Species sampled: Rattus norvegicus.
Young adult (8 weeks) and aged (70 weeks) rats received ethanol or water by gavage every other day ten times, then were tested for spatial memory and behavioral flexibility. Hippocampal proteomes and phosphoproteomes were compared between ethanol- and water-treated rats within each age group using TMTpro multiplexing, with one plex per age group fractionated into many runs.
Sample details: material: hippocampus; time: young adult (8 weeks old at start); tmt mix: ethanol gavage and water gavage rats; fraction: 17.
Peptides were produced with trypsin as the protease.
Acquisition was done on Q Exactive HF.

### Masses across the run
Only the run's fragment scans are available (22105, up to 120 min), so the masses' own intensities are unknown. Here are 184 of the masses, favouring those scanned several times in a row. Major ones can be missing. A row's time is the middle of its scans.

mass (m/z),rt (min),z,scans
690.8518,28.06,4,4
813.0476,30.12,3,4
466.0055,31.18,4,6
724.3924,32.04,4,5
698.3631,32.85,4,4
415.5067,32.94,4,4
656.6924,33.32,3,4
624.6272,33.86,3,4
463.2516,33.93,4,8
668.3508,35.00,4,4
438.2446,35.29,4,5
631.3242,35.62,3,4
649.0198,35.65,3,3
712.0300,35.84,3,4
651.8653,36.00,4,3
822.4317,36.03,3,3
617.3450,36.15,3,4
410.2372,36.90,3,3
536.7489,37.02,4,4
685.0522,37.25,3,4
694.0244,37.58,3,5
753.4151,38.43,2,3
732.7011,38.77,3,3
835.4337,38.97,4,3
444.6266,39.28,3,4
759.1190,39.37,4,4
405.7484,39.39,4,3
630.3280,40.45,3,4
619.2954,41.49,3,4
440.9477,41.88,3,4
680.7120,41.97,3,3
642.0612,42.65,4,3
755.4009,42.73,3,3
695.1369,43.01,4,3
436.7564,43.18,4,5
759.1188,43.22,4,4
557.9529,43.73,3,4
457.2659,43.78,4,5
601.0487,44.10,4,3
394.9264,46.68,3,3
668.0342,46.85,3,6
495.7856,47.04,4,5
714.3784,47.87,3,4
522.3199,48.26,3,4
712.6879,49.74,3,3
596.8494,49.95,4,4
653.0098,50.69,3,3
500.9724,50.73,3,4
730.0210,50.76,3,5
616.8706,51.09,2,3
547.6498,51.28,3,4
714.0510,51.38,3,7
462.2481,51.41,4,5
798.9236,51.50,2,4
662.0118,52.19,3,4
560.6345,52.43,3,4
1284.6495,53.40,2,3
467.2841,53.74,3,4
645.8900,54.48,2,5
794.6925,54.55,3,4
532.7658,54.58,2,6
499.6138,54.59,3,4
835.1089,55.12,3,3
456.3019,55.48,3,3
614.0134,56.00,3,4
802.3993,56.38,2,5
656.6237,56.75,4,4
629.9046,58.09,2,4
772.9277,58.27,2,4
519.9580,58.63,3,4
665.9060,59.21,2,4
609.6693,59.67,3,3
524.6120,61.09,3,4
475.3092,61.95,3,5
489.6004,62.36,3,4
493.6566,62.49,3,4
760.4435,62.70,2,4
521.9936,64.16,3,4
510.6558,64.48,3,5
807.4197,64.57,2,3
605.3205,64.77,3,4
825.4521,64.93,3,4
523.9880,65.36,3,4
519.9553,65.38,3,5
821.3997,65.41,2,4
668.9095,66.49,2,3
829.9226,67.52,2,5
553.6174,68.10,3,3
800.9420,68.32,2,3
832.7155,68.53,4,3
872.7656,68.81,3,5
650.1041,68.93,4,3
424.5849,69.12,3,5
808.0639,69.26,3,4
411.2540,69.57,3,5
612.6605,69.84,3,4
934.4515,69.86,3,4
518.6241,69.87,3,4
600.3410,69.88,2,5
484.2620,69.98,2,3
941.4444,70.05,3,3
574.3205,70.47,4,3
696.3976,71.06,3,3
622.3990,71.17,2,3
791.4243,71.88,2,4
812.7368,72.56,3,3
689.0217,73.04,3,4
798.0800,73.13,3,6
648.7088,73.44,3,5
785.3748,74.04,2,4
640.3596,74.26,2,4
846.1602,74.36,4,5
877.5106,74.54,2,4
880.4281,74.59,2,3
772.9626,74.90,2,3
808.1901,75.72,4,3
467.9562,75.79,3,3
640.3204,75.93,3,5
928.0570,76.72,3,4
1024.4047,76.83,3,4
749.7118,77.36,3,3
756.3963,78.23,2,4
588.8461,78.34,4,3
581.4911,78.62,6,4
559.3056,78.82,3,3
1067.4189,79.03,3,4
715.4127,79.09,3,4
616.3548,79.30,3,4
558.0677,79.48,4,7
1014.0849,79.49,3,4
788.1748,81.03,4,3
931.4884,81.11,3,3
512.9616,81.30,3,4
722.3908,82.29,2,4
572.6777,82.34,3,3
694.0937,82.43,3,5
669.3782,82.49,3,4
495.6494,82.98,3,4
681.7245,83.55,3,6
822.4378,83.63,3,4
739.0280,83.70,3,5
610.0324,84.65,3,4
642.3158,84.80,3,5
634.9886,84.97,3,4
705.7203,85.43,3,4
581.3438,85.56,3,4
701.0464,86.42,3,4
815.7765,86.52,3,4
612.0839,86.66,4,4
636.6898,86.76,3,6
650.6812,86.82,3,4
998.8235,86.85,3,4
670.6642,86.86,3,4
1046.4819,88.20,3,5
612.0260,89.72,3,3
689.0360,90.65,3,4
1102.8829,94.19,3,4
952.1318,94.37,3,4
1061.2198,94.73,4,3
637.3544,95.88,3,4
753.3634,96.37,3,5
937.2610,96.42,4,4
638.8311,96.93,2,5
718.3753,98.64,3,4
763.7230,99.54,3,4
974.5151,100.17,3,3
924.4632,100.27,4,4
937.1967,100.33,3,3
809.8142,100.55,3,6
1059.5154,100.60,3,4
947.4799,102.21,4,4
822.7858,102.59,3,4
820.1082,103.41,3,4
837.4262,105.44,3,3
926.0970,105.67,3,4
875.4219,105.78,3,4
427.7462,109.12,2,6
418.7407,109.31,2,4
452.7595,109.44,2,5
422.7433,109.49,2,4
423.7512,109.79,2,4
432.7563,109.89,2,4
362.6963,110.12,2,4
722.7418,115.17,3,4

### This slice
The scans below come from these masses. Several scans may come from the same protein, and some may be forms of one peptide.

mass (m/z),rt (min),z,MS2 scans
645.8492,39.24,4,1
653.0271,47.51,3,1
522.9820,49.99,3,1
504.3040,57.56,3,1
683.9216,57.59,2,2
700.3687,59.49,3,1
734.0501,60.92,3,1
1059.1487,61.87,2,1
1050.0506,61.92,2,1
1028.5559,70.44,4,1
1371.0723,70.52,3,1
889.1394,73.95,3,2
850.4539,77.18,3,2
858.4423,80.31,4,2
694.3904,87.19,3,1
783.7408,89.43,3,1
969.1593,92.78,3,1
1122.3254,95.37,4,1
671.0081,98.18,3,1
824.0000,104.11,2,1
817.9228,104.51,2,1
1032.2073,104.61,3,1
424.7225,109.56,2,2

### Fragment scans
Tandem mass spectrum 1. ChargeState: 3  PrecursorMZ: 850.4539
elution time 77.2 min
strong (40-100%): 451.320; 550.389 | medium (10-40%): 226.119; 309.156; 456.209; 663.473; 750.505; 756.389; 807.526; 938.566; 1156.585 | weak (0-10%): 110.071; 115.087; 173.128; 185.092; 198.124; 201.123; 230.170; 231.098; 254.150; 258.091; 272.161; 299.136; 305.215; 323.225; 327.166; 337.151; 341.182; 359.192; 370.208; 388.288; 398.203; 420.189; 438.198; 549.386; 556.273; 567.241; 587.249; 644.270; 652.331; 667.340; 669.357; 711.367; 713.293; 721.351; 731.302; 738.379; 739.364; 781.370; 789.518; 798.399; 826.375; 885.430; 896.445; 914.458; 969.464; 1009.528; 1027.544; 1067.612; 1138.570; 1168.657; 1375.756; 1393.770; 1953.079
Suggested sequence: ASISPSNVSALEPQTEMGSIVK[+304.2071] (0.99)
Ions assigned:
550.39: y2
451.32: y1
807.53: y5
663.47: y3
226.12: int PQ
309.16: int PQT-H2O
750.51: y4
1156.59: b12
938.57: y6
756.39: b8
456.21: int EPQT
1138.57: b12-H2O
327.17: int PQT
1393.77: y10
398.20: int PSNV
359.19: b4
1375.76: y10-H2O
254.15: b3-H2O
1168.66: y8
299.14: int PSN
305.22: intact tag
896.45: b10-H2O
1027.54: b11
739.36: b8-NH3
1009.53: b11-H2O
738.38: b8-H2O
1067.61: y7
914.46: b10
201.12: int SI
231.10: int TE
587.25: int PQTEM
556.27: int PSNVSA
789.52: y5-H2O
341.18: b4-H2O
198.12: int PQ-CO
644.27: int PQTEMG
272.16: b3
173.13: int SI-CO
185.09: int SP

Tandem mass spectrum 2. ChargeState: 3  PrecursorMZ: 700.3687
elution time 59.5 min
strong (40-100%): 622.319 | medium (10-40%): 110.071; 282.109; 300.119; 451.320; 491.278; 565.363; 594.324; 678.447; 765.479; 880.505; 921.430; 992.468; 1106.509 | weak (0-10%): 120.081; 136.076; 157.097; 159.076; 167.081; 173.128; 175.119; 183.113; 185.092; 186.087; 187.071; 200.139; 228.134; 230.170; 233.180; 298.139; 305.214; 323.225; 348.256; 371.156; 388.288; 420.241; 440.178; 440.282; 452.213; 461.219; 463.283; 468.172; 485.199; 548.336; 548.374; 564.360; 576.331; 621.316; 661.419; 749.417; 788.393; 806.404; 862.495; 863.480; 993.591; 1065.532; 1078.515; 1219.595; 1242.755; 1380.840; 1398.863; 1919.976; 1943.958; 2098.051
Suggested sequence: [+304.2071]-DAMPSDANLN[+0.9840]SINK[+304.2071] (0.99)
Ions assigned:
622.32: b3
565.36: y2
880.51: y5
491.28: b2
921.43: b6
678.45: y3
451.32: y1
1106.51: b8
300.12: int PSD
992.47: b7
282.11: int PSD-H2O
594.32: a3
765.48: y4
305.21: intact tag
420.24: b1
485.20: int PSDAN
1219.60: b9
806.40: b5
371.16: int PSDA
548.34: y2-NH3
200.14: int NL-CO
863.48: y5-NH3
993.59: y6
185.09: int PS
862.50: y5-H2O
228.13: int NL
1078.52: a8
186.09: int AN
463.28: a2
167.08: int PS-H2O
157.10: int PS-CO
187.07: int DA
788.39: b5-H2O
661.42: y3-NH3
159.08: int DA-CO

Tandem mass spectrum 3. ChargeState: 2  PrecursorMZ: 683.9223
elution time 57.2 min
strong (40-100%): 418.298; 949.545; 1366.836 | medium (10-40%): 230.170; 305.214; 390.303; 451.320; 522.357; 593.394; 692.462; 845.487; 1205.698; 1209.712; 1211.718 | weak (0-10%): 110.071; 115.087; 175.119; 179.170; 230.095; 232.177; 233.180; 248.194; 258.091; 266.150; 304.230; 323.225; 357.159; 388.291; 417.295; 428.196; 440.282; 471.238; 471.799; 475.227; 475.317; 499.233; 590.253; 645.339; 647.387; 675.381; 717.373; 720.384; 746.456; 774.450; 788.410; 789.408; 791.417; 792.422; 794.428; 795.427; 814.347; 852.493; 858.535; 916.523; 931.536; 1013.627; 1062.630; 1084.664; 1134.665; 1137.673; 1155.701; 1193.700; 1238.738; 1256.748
Suggested sequence: [+304.2071]-LPC[+57.0215]VAAK[+304.2071] (0.99)
Ions assigned:
949.55: y6
418.30: b1
1366.84: p
390.30: a1
305.21: intact tag
593.39: y3
522.36: y2
451.32: y1
845.49: b5
692.46: y4
258.09: int PC[+57.0215]
774.45: b4
428.20: int PC[+57.0215]VA
675.38: b3
357.16: int PC[+57.0215]V
852.49: y5
916.52: b6
746.46: a4
499.23: int PC[+57.0215]VAA
230.10: int PC[+57.0215]-CO
647.39: a3

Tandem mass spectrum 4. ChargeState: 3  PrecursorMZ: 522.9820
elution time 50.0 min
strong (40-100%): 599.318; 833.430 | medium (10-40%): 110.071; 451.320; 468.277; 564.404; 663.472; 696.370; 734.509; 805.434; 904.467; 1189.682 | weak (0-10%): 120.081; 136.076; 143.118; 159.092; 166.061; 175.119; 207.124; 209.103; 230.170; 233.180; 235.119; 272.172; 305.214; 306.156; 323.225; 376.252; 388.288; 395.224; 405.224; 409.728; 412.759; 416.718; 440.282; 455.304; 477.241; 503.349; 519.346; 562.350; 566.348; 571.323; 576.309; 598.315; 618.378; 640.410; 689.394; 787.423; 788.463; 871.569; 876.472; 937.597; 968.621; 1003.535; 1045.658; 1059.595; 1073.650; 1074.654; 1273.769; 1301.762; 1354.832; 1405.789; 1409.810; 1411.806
Suggested sequence: [+304.2071]-YMPHAVLK[+304.2071] (0.99)
Ions assigned:
599.32: b2
833.43: b4
468.28: b1
451.32: y1
805.43: a4
110.07: immonium H
564.40: y2
904.47: b5
663.47: y3
734.51: y4
696.37: b3
207.12: int PH-CO
440.28: a1
235.12: int PH
305.21: intact tag
968.62: y6
871.57: y5
1003.54: b6
876.47: a5
571.32: a2
405.22: int PHAV
306.16: int PHA
136.08: immonium Y
209.10: int HA

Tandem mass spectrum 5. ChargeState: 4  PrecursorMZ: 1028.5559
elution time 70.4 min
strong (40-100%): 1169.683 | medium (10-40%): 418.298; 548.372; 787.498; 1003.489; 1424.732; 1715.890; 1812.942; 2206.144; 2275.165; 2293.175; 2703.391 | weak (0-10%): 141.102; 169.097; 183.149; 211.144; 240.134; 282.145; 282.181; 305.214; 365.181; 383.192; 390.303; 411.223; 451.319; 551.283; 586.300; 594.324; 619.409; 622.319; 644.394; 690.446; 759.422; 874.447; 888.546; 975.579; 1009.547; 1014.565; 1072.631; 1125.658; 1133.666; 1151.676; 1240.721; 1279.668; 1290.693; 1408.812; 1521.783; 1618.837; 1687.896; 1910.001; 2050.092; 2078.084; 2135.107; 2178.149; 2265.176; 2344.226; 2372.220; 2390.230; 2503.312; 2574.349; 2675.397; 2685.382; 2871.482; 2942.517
Suggested sequence: [+304.2071]-LPEDDEPPARPPPPPPAGASPLAEPAAPPSTPAAPK[+304.2071] (0.99)
Ions assigned:
1169.68: y9
2293.18: b20
548.37: y2
787.50: y5
1424.73: b10
418.30: b1
2703.39: b24
2206.14: b19
2275.17: b20-H2O
1812.94: b14
1003.49: b6
1715.89: b13
2078.08: b17
1408.81: y12
2503.31: b22
1618.84: b12
169.10: int PA
2574.35: b23
1072.63: y8
874.45: b5
1521.78: b11
619.41: y3
240.13: int PAA
411.22: int PLAE
2135.11: b18
383.19: int PPST
1910.00: b15
282.18: int PLA
2265.18: a20
759.42: b4
183.15: int PL-CO
141.10: int PA-CO
211.14: int PL
2871.48: b26
1151.68: y9-H2O
390.30: a1
1240.72: y10
2942.52: b27
888.55: y6
2178.15: a19
975.58: y7
305.21: intact tag
451.32: y1
2675.40: a24
282.15: int PPS
690.45: y4
2372.22: b21-H2O
551.28: int PPSTPA
2390.23: b21
644.39: b3
2685.38: b24-H2O
1687.90: a13
2050.09: a17

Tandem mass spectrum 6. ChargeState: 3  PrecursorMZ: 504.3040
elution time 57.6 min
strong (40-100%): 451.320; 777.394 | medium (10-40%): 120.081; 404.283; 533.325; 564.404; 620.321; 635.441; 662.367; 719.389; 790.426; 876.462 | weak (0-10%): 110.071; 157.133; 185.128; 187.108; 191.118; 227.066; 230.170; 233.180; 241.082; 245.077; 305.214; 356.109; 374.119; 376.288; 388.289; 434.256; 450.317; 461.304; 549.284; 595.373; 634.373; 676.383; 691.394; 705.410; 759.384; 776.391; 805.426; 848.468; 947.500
Suggested sequence: [+304.2071]-VEEDVALK[+304.2071] (0.99)
Ions assigned:
777.39: b4
451.32: y1
564.40: y2
635.44: y3
533.33: b2
404.28: b1
876.46: b5
662.37: b3
947.50: b6
305.21: intact tag
157.13: int AL-CO
759.38: b4-H2O
848.47: a5
245.08: int ED
376.29: a1
227.07: int ED-H2O
356.11: int EED-H2O
634.37: a3
374.12: int EED
185.13: int AL

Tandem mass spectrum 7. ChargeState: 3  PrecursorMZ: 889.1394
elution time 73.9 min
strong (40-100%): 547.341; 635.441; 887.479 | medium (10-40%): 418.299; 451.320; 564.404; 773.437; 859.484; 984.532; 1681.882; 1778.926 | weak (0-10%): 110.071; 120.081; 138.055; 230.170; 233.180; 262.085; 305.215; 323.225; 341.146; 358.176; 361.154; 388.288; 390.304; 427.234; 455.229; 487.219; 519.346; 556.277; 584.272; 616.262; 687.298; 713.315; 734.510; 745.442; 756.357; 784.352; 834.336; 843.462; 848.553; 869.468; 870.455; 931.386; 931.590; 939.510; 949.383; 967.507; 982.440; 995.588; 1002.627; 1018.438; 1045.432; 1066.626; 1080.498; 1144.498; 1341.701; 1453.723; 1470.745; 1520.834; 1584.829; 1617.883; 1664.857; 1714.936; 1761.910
Suggested sequence: [+304.2071]-LEPENPPPYEEAM[+15.9949]NVALK[+304.2071] (0.99)
Ions assigned:
887.48: b5
635.44: y3
547.34: b2
451.32: y1
564.40: y2
773.44: b4
984.53: b6
418.30: b1
859.48: a5
1681.88: y12
1778.93: y13
1617.88: y12-CH4SO
848.55: y5
734.51: y4
713.32: int PPPYEE
584.27: int PPPYE
1714.94: y13-CH4SO
487.22: int PPYE
870.46: b5-NH3
616.26: int PPYEE
341.15: int PEN
305.22: intact tag
931.59: y6-CH4SO
455.23: int PPPY
745.44: a4
995.59: y6
262.09: int M[+15.9949]N
1584.83: y11
687.30: int PPYEEA
869.47: b5-H2O
1664.86: y12-NH3
1002.63: y7-CH4SO
519.35: a2
967.51: b6-NH3
1520.83: y11-CH4SO
1761.91: y13-NH3
390.30: a1
1470.75: b10
1066.63: y7
1341.70: b9
361.15: int M[+15.9949]NV
358.18: int PPY
1453.72: b10-NH3

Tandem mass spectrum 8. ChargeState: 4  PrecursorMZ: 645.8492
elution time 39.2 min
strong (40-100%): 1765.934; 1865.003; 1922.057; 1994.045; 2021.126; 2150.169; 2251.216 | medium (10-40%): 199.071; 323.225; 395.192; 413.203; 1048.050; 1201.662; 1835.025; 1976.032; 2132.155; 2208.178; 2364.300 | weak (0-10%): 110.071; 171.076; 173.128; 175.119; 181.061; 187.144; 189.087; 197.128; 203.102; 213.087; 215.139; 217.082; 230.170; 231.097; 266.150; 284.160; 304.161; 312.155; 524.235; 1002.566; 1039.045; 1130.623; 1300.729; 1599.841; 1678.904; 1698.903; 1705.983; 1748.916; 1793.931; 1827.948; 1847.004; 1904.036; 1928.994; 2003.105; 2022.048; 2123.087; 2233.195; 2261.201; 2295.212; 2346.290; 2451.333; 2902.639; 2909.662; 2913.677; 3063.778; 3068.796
Suggested sequence: [+304.2071]-ESLTEVSETVAQHK[+304.2071]EER (0.90)
Ions assigned:
1201.66: y7
304.16: y2
175.12: y1
1300.73: y8
1002.57: y5
110.07: immonium H
1928.99: y14-H2O
1130.62: y6
1599.84: y11-H2O
1698.90: y12-H2O
1827.95: y13-H2O

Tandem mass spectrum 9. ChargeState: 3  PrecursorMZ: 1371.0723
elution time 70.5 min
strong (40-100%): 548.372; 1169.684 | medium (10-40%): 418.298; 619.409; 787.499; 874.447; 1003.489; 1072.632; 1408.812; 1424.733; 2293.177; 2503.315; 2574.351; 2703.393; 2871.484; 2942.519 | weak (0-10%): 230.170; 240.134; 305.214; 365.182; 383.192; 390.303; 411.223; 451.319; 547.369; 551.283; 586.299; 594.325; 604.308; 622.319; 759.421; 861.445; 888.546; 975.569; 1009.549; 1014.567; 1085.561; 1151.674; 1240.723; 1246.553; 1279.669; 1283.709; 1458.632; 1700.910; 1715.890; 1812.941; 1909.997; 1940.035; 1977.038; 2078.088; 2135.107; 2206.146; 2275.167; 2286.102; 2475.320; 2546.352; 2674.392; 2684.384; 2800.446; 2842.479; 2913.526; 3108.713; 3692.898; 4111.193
The same neutral mass as scan 5, at another charge and at about the same time. Recurring here: that scan's y3, y5, y6, y7, y8, y9, y10 and y12.
Suggested sequence: [+304.2071]-LPEDDEPPARPPPPPPAGASPLAEPAAPPSTPAAPK[+304.2071] (0.99)
Ions assigned:
1169.68: y9
548.37: y2
2703.39: b24
787.50: y5
418.30: b1
2293.18: b20
2942.52: b27
1424.73: b10
1408.81: y12
2574.35: b23
1003.49: b6
2503.32: b22
2871.48: b26
1072.63: y8
874.45: b5
619.41: y3
2206.15: b19
390.30: a1
4111.19: p
759.42: b4
1240.72: y10
1812.94: b14
975.57: y7
888.55: y6
2275.17: b20-H2O
1715.89: b13
383.19: int PPST
305.21: intact tag
1151.67: y9-H2O
2078.09: b17
2800.45: b25
451.32: y1
3108.71: y30
2135.11: b18
551.28: int PPSTPA
2475.32: a22
1910.00: b15
411.22: int PLAE
240.13: int PAA
2546.35: a23

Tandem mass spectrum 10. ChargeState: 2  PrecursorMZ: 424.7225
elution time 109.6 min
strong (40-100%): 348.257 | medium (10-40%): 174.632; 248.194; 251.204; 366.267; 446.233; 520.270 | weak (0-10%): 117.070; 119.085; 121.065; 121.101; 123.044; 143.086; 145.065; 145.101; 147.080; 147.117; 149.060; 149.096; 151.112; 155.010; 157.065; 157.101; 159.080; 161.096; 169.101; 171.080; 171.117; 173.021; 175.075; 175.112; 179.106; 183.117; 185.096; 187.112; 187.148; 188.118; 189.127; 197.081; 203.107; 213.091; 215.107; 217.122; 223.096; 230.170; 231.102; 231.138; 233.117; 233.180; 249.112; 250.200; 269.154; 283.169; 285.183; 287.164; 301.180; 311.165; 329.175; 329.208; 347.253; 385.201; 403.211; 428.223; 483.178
Suggested sequence: unknown

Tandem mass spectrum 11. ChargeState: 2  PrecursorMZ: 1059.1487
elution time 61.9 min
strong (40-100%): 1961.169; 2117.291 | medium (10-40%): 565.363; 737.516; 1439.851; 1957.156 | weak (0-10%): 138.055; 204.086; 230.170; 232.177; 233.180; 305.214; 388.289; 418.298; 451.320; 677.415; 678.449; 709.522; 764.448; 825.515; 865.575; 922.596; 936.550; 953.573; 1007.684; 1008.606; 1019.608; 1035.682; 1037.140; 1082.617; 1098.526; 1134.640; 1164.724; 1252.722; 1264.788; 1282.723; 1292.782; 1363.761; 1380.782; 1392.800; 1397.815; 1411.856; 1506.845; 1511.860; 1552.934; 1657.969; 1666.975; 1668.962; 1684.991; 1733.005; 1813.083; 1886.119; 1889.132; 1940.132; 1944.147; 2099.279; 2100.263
Suggested sequence: [+304.2071]-K[+304.2071]QGLEQFINK[+304.2071] (0.99)
Ions assigned:
2117.29: p
1439.85: b7
737.52: b1
565.36: y2
1292.78: b6
1552.93: b8
1666.98: b9
451.32: y1
1164.72: b5
865.58: b2
305.21: intact tag
1252.72: y8
1035.68: b4
1380.78: y9
678.45: y3
825.52: y4
953.57: y5
1411.86: a7
1363.76: y9-NH3
1082.62: y6
922.60: b3
1007.68: a4
709.52: a1
1264.79: a6
936.55: y5-NH3

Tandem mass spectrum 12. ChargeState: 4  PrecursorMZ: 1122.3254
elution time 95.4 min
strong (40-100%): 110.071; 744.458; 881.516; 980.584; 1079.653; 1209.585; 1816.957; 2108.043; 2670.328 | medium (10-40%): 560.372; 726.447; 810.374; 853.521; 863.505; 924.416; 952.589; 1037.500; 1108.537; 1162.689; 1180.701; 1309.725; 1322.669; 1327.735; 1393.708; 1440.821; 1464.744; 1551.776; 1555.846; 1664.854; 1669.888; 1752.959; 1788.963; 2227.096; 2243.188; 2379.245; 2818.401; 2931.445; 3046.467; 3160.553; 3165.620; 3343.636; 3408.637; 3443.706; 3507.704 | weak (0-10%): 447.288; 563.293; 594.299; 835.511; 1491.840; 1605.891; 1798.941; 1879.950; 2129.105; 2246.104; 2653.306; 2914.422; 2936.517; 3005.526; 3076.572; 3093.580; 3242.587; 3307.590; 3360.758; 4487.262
Suggested sequence: [+304.2071]-AALPSHVVTM[+15.9949]LDNFPTNLHPMSQLSAAITALNSESNFAR (0.99)
Ions assigned:
881.52: b6
980.58: b7
110.07: immonium H
1079.65: b8
1209.59: y11
1816.96: b14
2670.33: y25
2108.04: y20
744.46: b5
853.52: a6
560.37: b3
863.51: b6-H2O
1551.78: y15
1669.89: b13
1162.69: b9-H2O
2931.45: y27
924.42: y8
1108.54: y10
1555.85: b12
1322.67: y12
1037.50: y9
1393.71: y13
1327.74: b10
1309.73: b10-H2O
3046.47: y28
1180.70: b9
3343.64: y31-CH4SO
1752.96: b14-CH4SO
2379.25: b19
726.45: b5-H2O
1440.82: b11
1664.85: y16
952.59: a7
810.37: y7
1464.74: y14
1788.96: a14
2227.10: y21-H2O
594.30: y5
447.29: b2
3076.57: b26-NH3
3242.59: y30-CH4SO
1605.89: b13-CH4SO
1879.95: y18
563.29: int PTNLH
2129.11: b17
1491.84: b12-CH4SO
3360.76: b29-H2O
3005.53: b25-NH3
2653.31: y25-NH3
1798.94: b14-H2O
3093.58: b26
2914.42: y27-NH3

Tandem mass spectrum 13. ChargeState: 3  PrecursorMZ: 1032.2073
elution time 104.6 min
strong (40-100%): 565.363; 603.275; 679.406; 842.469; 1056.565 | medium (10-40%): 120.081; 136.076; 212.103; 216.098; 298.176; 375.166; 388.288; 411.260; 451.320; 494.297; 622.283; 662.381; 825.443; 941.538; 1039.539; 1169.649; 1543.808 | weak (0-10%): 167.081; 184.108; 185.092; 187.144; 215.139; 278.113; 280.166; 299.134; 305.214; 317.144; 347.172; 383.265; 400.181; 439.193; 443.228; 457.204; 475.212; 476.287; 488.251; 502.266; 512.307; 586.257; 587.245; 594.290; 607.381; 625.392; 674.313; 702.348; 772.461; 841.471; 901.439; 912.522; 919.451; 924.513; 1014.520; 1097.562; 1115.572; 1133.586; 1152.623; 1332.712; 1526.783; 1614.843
Suggested sequence: SQTTGFPSLITIFSAPNYLDVYNNK[+304.2071] (0.99)
Ions assigned:
842.47: y4
679.41: y3
603.28: int PNYLD
1056.57: y6
565.36: y2
212.10: int PN
1543.81: y10
451.32: y1
375.17: int PNY
941.54: y5
1169.65: y7
216.10: b2
825.44: y4-NH3
136.08: immonium Y
120.08: immonium F
622.28: b6
298.18: int PSL
411.26: int PSLI
662.38: y3-NH3
1039.54: y6-NH3
512.31: int PSLIT
305.21: intact tag
280.17: int PSL-H2O
901.44: b9-H2O
488.25: int PNYL
1115.57: b11-H2O
702.35: int PNYLDV
317.14: b3
1526.78: y10-NH3
1332.71: y8
185.09: int PS
457.20: b5-H2O
919.45: b9
400.18: b4-H2O
167.08: int PS-H2O
625.39: int PSLITI
594.29: a6
1614.84: y11
1014.52: b10-H2O
1152.62: y7-NH3
1133.59: b11
924.51: y5-NH3
187.14: int IT-CO
215.14: int IT
278.11: int NY
299.13: b3-H2O
184.11: int PN-CO
475.21: b5

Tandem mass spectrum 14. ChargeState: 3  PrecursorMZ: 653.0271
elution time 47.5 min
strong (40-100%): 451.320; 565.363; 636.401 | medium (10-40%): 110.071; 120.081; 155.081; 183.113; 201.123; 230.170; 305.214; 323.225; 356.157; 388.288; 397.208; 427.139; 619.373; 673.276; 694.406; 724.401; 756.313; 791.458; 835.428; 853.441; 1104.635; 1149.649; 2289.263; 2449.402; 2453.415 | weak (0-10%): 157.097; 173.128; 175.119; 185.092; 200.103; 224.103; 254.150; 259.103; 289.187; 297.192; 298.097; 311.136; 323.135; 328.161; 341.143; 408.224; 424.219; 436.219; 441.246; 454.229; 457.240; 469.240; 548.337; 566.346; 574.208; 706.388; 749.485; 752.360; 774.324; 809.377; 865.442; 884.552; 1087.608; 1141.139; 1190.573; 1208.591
Suggested sequence: VTAQGPGLEPSGNIANK[+304.2071] (0.99)
Ions assigned:
636.40: y3
565.36: y2
451.32: y1
356.16: int PSGN
853.44: b9
305.21: intact tag
835.43: b9-H2O
1104.64: y8
155.08: int GP
397.21: int PGLE
201.12: b2
619.37: y3-NH3
183.11: b2-H2O
724.40: b8
548.34: y2-NH3
469.24: int PSGNI
749.49: y4
185.09: int PS
254.15: b3-H2O
173.13: a2
1208.59: b13
157.10: int PS-CO
1087.61: y8-NH3
457.24: b5
200.10: int AQ
706.39: b8-H2O
259.10: int SGN
1190.57: b13-H2O

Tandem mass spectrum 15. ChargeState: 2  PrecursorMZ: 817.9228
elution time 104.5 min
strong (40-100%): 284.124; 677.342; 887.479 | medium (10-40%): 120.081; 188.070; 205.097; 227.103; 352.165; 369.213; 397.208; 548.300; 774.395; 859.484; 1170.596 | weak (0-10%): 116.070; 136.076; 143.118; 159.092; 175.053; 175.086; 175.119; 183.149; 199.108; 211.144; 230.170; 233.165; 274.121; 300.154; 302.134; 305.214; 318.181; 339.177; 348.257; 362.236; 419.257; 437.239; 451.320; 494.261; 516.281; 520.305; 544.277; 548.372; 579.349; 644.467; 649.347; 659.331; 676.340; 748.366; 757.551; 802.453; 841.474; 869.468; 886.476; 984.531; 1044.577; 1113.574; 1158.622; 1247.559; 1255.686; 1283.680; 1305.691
Suggested sequence: [+304.2071]-GGEEPLPEGLFW (0.99)
Ions assigned:
887.48: b6
677.34: b4
284.12: int PEG
859.48: a6
120.08: immonium F
774.40: b5
227.10: int EP
352.17: y2
1170.60: b9
205.10: y1
397.21: int LPEG
548.30: b3
869.47: b6-H2O
748.37: y6
199.11: int EP-CO
649.35: a4
1113.57: b8
1283.68: b10
544.28: int PEGLF
159.09: immonium W
183.15: int PL-CO
1255.69: a10
362.24: b1
520.31: a3
305.21: intact tag
211.14: int PL
419.26: b2
300.15: int EGL
659.33: b4-H2O
494.26: int PLPEG
318.18: int GLF
984.53: b7
437.24: int EPLP

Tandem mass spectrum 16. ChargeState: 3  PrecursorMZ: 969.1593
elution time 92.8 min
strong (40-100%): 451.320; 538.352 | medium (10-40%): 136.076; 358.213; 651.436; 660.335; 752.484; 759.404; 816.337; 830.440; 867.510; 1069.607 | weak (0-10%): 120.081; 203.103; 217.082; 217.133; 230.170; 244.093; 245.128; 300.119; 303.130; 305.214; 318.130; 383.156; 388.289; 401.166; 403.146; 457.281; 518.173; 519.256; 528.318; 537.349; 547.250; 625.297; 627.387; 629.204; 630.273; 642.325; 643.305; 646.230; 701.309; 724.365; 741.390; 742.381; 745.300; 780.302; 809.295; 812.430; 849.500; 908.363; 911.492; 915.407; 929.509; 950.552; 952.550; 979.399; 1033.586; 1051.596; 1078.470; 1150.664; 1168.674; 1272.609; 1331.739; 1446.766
Suggested sequence: TSNPFLVAVQDSEADYVTTDTLSK[+304.2071] (0.99)
Ions assigned:
538.35: y2
451.32: y1
1069.61: y7
651.44: y3
752.48: y4
136.08: immonium Y
867.51: y5
759.40: b7
358.21: int PFL
830.44: b8
660.34: b6
1051.60: y7-H2O
1168.67: y8
245.13: int PF
457.28: int PFLV
929.51: b9
950.55: y6-H2O
741.39: b7-H2O
742.38: b7-NH3
528.32: int PFLVA
642.33: b6-H2O
217.08: int SE
300.12: int TTD-H2O
547.25: b5
217.13: int PF-CO
911.49: b9-H2O
812.43: b8-H2O
849.50: y5-H2O
318.13: int TTD
627.39: int PFLVAV
305.21: intact tag
643.31: b6-NH3
403.15: int DSEA
303.13: b3
519.26: a5
1150.66: y8-H2O
244.09: int QD
1331.74: y9
203.10: int TT
120.08: immonium F
1446.77: y10
383.16: b4-NH3

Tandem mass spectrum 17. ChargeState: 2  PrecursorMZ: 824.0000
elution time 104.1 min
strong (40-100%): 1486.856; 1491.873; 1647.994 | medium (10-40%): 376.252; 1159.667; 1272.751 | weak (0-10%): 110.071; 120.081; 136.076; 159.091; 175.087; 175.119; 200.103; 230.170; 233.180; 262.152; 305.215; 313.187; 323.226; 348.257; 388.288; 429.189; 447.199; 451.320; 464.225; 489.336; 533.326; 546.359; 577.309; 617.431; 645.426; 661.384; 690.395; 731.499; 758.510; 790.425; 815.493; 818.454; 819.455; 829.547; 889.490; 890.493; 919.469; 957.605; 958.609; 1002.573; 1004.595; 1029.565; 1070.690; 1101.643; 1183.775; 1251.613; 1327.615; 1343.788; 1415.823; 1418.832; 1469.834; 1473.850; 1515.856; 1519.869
Suggested sequence: [+304.2071]-ALGVLAQLIW[+15.9949]SR (0.90)
Ions assigned:
376.25: b1
645.43: b4
758.51: b5
829.55: b6
546.36: b3
1002.57: y8
348.26: a1
1070.69: b8
489.34: b2
305.22: intact tag
175.12: y1
958.61: b7 iso1
957.61: b7
447.20: y3-NH3
1101.64: y9
1183.78: b9
464.23: y3
889.49: y7
690.40: y5
815.49: p-NH3++
577.31: y4
262.15: y2
159.09: immonium W
819.46: y6 iso1
617.43: a4
818.45: y6

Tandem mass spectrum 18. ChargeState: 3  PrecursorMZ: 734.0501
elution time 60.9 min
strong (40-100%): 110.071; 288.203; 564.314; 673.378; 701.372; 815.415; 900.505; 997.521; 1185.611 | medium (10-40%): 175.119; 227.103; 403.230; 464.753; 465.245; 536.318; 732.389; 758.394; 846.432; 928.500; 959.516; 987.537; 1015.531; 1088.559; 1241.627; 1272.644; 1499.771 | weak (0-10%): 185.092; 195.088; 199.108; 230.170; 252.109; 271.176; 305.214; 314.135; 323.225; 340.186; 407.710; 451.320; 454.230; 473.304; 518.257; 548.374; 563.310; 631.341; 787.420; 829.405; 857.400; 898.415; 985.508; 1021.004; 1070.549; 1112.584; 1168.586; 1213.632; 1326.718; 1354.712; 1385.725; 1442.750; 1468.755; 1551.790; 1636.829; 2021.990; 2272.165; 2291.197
Suggested sequence: [+304.2071]-C[+57.0215]VHGGLSPEINTLDDIR (0.99)
Ions assigned:
815.42: b5
1185.61: y10
288.20: y2
110.07: immonium H
701.37: b3
997.52: b7-H2O
564.31: b2
900.51: a6
673.38: a3
758.39: b4
846.43: y7
1015.53: b7
959.52: y8
1272.64: y11
465.25: b1
1241.63: b9
464.75: b6++
1499.77: y14
175.12: y1
1088.56: y9
227.10: int PE
403.23: y3
987.54: a7
732.39: y6
536.32: a2
928.50: b6
631.34: y5
1442.75: y13
199.11: int PE-CO
829.41: y7-NH3
1213.63: a9
1385.73: y12
1636.83: y15
518.26: y4
1168.59: y10-NH3
1354.71: b10
1468.76: b11
314.14: int SPE
787.42: a5
340.19: int PEI
305.21: intact tag
1112.58: b8
1070.55: y9-H2O
271.18: y2-NH3
185.09: int SP
195.09: int HG
454.23: int PEIN
1551.79: b12-H2O
1326.72: a10
252.11: int HGG

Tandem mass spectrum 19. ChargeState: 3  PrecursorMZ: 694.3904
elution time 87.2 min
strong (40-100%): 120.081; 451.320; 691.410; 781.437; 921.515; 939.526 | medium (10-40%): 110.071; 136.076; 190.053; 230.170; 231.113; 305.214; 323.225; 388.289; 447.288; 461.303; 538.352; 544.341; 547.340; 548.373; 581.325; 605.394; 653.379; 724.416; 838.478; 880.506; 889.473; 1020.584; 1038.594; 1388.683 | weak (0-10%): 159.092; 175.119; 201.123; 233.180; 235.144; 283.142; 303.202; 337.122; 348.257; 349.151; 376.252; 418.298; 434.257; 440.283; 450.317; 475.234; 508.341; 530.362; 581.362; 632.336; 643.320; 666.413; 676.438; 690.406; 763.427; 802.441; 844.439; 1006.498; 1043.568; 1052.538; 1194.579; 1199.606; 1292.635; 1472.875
Suggested sequence: [+304.2071]-AAPFFTVYVGADSK[+304.2071] (0.99)
Ions assigned:
921.52: b6-H2O
120.08: immonium F
691.41: b4
781.44: y5
451.32: y1
939.53: b6
136.08: immonium Y
838.48: b5
447.29: b2
538.35: y2
1020.58: b7-H2O
653.38: y3
305.21: intact tag
724.42: y4
880.51: y6
1038.59: b7
544.34: b3
1043.57: y7
348.26: a1
376.25: b1
763.43: y5-H2O
201.12: int TV

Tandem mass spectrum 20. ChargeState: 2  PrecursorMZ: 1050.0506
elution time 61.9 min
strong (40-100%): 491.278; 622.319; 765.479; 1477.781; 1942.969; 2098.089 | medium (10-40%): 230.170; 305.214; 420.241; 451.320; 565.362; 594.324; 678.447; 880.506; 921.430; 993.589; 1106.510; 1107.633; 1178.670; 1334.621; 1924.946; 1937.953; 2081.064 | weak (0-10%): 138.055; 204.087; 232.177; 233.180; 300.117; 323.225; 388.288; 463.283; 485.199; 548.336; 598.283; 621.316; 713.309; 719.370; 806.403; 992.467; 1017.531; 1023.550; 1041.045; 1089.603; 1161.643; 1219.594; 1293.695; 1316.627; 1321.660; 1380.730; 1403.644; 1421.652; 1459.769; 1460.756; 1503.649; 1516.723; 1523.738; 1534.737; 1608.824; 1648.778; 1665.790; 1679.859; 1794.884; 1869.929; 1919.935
Same neutral mass as scan 2, in a different charge state, but 2 min later. The peaks in common include scan 2's b8, b9, y1, y2, y3, y4, y5 and y6.
Suggested sequence: [+304.2071]-DAMPSDANLN[+0.9840]SINK[+304.2071] (0.99)
Ions assigned:
622.32: b3
765.48: y4
1477.78: y11
491.28: b2
921.43: b6
565.36: y2
420.24: b1
1334.62: b10
451.32: y1
1178.67: y8
594.32: a3
1106.51: b8
880.51: y5
305.21: intact tag
993.59: y6
1107.63: y7
678.45: y3
1219.59: b9
1421.65: b11
992.47: b7
1679.86: y13
1041.05: p-H2O++
1460.76: y11-NH3
1648.78: b13
1516.72: b12-H2O
463.28: a2
1534.74: b12
1293.70: y9
806.40: b5
1608.82: y12
1403.64: b11-H2O
1459.77: y11-H2O
1380.73: y10
719.37: b4
548.34: y2-NH3
598.28: int PSDANL
485.20: int PSDAN
1161.64: y8-NH3
300.12: int PSD

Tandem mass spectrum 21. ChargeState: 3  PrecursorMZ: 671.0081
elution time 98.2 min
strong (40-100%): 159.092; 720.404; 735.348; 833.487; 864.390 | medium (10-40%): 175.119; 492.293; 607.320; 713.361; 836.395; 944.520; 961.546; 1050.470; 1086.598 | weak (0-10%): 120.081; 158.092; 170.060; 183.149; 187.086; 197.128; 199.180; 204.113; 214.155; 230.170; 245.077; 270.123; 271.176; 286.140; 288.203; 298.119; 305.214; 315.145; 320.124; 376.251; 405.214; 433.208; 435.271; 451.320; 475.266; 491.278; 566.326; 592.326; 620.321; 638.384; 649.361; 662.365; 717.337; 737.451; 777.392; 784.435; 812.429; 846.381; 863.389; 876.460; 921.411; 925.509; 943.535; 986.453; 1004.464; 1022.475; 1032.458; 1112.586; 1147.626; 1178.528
Suggested sequence: [+304.2071]-ADEDEWQLLDGFIR (0.99)
Ions assigned:
864.39: b5
159.09: immonium W
833.49: y7
735.35: b4
720.40: y6
492.29: y4
607.32: y5
961.55: y8
1050.47: b6
836.40: a5
944.52: y8-NH3
175.12: y1
620.32: b3
491.28: b2
1022.48: a6
120.08: immonium F
376.25: b1
315.15: int WQ
1178.53: b7
271.18: y2-NH3
943.54: y8-H2O
1147.63: y9
320.12: int DGF
245.08: int DE
288.20: y2
433.21: int LDGF
846.38: b5-H2O
1032.46: b6-H2O
305.21: intact tag
592.33: a3
158.09: y1-NH3
717.34: b4-H2O
286.14: int LDG
475.27: y4-NH3
435.27: y3

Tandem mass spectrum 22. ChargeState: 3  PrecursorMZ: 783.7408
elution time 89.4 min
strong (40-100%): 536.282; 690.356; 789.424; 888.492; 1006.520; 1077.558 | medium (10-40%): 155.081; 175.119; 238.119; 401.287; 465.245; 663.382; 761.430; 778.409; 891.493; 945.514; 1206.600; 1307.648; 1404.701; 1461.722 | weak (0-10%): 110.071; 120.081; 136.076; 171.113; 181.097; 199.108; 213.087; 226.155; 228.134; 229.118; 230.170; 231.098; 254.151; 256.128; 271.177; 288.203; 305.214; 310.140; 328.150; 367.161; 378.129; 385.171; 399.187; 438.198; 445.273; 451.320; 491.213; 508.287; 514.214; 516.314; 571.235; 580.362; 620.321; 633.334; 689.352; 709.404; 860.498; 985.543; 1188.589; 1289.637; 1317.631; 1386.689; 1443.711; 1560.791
Suggested sequence: [+304.2071]-C[+57.0215]APGVVGPTEADIDFDIIR (0.99)
Ions assigned:
789.42: b5
690.36: b4
536.28: b2
1077.56: y9
888.49: b6
1006.52: y8
891.49: y7
761.43: a5
663.38: y5
1404.70: y12
1461.72: y13
778.41: y6
1206.60: y10
945.51: b7
1307.65: y11
465.25: b1
401.29: y3
175.12: y1
155.08: int PG
238.12: int GPT-H2O
1188.59: y10-H2O
171.11: int PT-CO
181.10: int PT-H2O
256.13: int GPT
508.29: a2
1443.71: y13-H2O
1560.79: y14
633.33: b3
1386.69: y12-H2O
516.31: y4
199.11: int PT
514.21: int PTEAD
860.50: a6
120.08: immonium F
310.14: int PTE-H2O
288.20: y2
399.19: int PTEA
1289.64: y11-H2O
305.21: intact tag
328.15: int PTE
378.13: int DFD
254.15: int PGV
385.17: int GPTE
491.21: int DIDF
213.09: int TE-H2O
231.10: int TE
229.12: int DI
271.18: y2-NH3

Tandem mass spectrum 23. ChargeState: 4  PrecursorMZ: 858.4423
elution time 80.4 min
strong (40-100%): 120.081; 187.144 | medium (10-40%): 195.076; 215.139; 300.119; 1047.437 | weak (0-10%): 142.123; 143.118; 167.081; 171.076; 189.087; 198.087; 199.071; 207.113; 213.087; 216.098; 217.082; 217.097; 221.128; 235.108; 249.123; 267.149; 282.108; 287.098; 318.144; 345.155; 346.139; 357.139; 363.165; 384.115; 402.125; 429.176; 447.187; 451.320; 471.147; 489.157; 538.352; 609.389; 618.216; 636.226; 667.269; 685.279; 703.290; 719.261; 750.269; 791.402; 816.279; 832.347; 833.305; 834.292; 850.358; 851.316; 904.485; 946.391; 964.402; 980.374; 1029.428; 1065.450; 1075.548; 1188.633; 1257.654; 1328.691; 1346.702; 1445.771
Suggested sequence: [+304.2071]-EHGYLGNLSAVSSSEGTIEETLNEASK[+304.2071] (0.90)
Ions assigned:
1075.55: b7
1328.69: b10-H2O
1188.63: b8
1257.65: b9-H2O
538.35: y2
451.32: y1
1346.70: b10
791.40: b4
1445.77: b11
904.49: b5
609.39: y3

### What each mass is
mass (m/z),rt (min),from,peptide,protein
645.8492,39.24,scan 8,[+304.2071]-ESLTEVSETVAQHK[+304.2071]EER,Rtn4
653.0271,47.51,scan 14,VTAQGPGLEPSGNIANK[+304.2071],Flna
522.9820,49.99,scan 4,[+304.2071]-YMPHAVLK[+304.2071],Prpf8
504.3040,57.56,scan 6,[+304.2071]-VEEDVALK[+304.2071],a variant or close relative of Ppp3ca
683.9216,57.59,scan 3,[+304.2071]-LPC[+57.0215]VAAK[+304.2071],Cs
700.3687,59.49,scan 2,[+304.2071]-DAMPSDANLN[+0.9840]SINK[+304.2071],Ppp3ca
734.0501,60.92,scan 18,[+304.2071]-C[+57.0215]VHGGLSPEINTLDDIR,Ppp3ca
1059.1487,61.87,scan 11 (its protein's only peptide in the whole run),[+304.2071]-K[+304.2071]QGLEQFINK[+304.2071],Snx3 (rests on one peptide)
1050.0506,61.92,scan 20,[+304.2071]-DAMPSDANLN[+0.9840]SINK[+304.2071],Ppp3ca
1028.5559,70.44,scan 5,[+304.2071]-LPEDDEPPARPPPPPPAGASPLAEPAAPPSTPAAPK[+304.2071],Rtn4
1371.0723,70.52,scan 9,[+304.2071]-LPEDDEPPARPPPPPPAGASPLAEPAAPPSTPAAPK[+304.2071],Rtn4
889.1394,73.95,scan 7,[+304.2071]-LEPENPPPYEEAM[+15.9949]NVALK[+304.2071],Rtn4
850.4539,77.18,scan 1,ASISPSNVSALEPQTEMGSIVK[+304.2071],Rtn4
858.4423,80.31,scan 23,[+304.2071]-EHGYLGNLSAVSSSEGTIEETLNEASK[+304.2071],Rtn4
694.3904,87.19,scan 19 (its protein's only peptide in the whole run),[+304.2071]-AAPFFTVYVGADSK[+304.2071],Ece2 (rests on one peptide)
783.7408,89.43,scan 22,[+304.2071]-C[+57.0215]APGVVGPTEADIDFDIIR,Flna
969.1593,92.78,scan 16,TSNPFLVAVQDSEADYVTTDTLSK[+304.2071],Rtn4
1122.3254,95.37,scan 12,[+304.2071]-AALPSHVVTM[+15.9949]LDNFPTNLHPMSQLSAAITALNSESNFAR,Cs
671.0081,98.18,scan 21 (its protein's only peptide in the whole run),[+304.2071]-ADEDEWQLLDGFIR,Depdc5 (rests on one peptide)
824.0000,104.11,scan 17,[+304.2071]-ALGVLAQLIW[+15.9949]SR,Cs
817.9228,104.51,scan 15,[+304.2071]-GGEEPLPEGLFW,Cs
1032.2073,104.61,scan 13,SQTTGFPSLITIFSAPNYLDVYNNK[+304.2071],Ppp3ca (or a close relative)
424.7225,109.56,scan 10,unassigned,-

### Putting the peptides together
- Scans 1, 5, 7, 8, 9, 16 and 23: 6 peptides of Reticulon-4 (Rtn4, Q9JK11). These scans cover residues 130-165, 236-262, 491-514, 629-646, 746-762 and 919-940 of its 1163 residues.
- Scans 2, 6, 13, 18 and 20: 4 peptides of Protein phosphatase 3 catalytic subunit alpha (Ppp3ca, P63329) or of its close relatives.
- Scans 3, 12, 15 and 17: 4 peptides of Citrate synthase, mitochondrial (Cs, Q8VHF5). These scans cover residues 110-121, 145-183, 209-215 and 429-440 of its 466 residues.
- Scans 14 and 22: 2 peptides of Filamin A (Flna, A0A8I5ZV49). These scans cover residues 384-400 and 810-828 of its 2647 residues.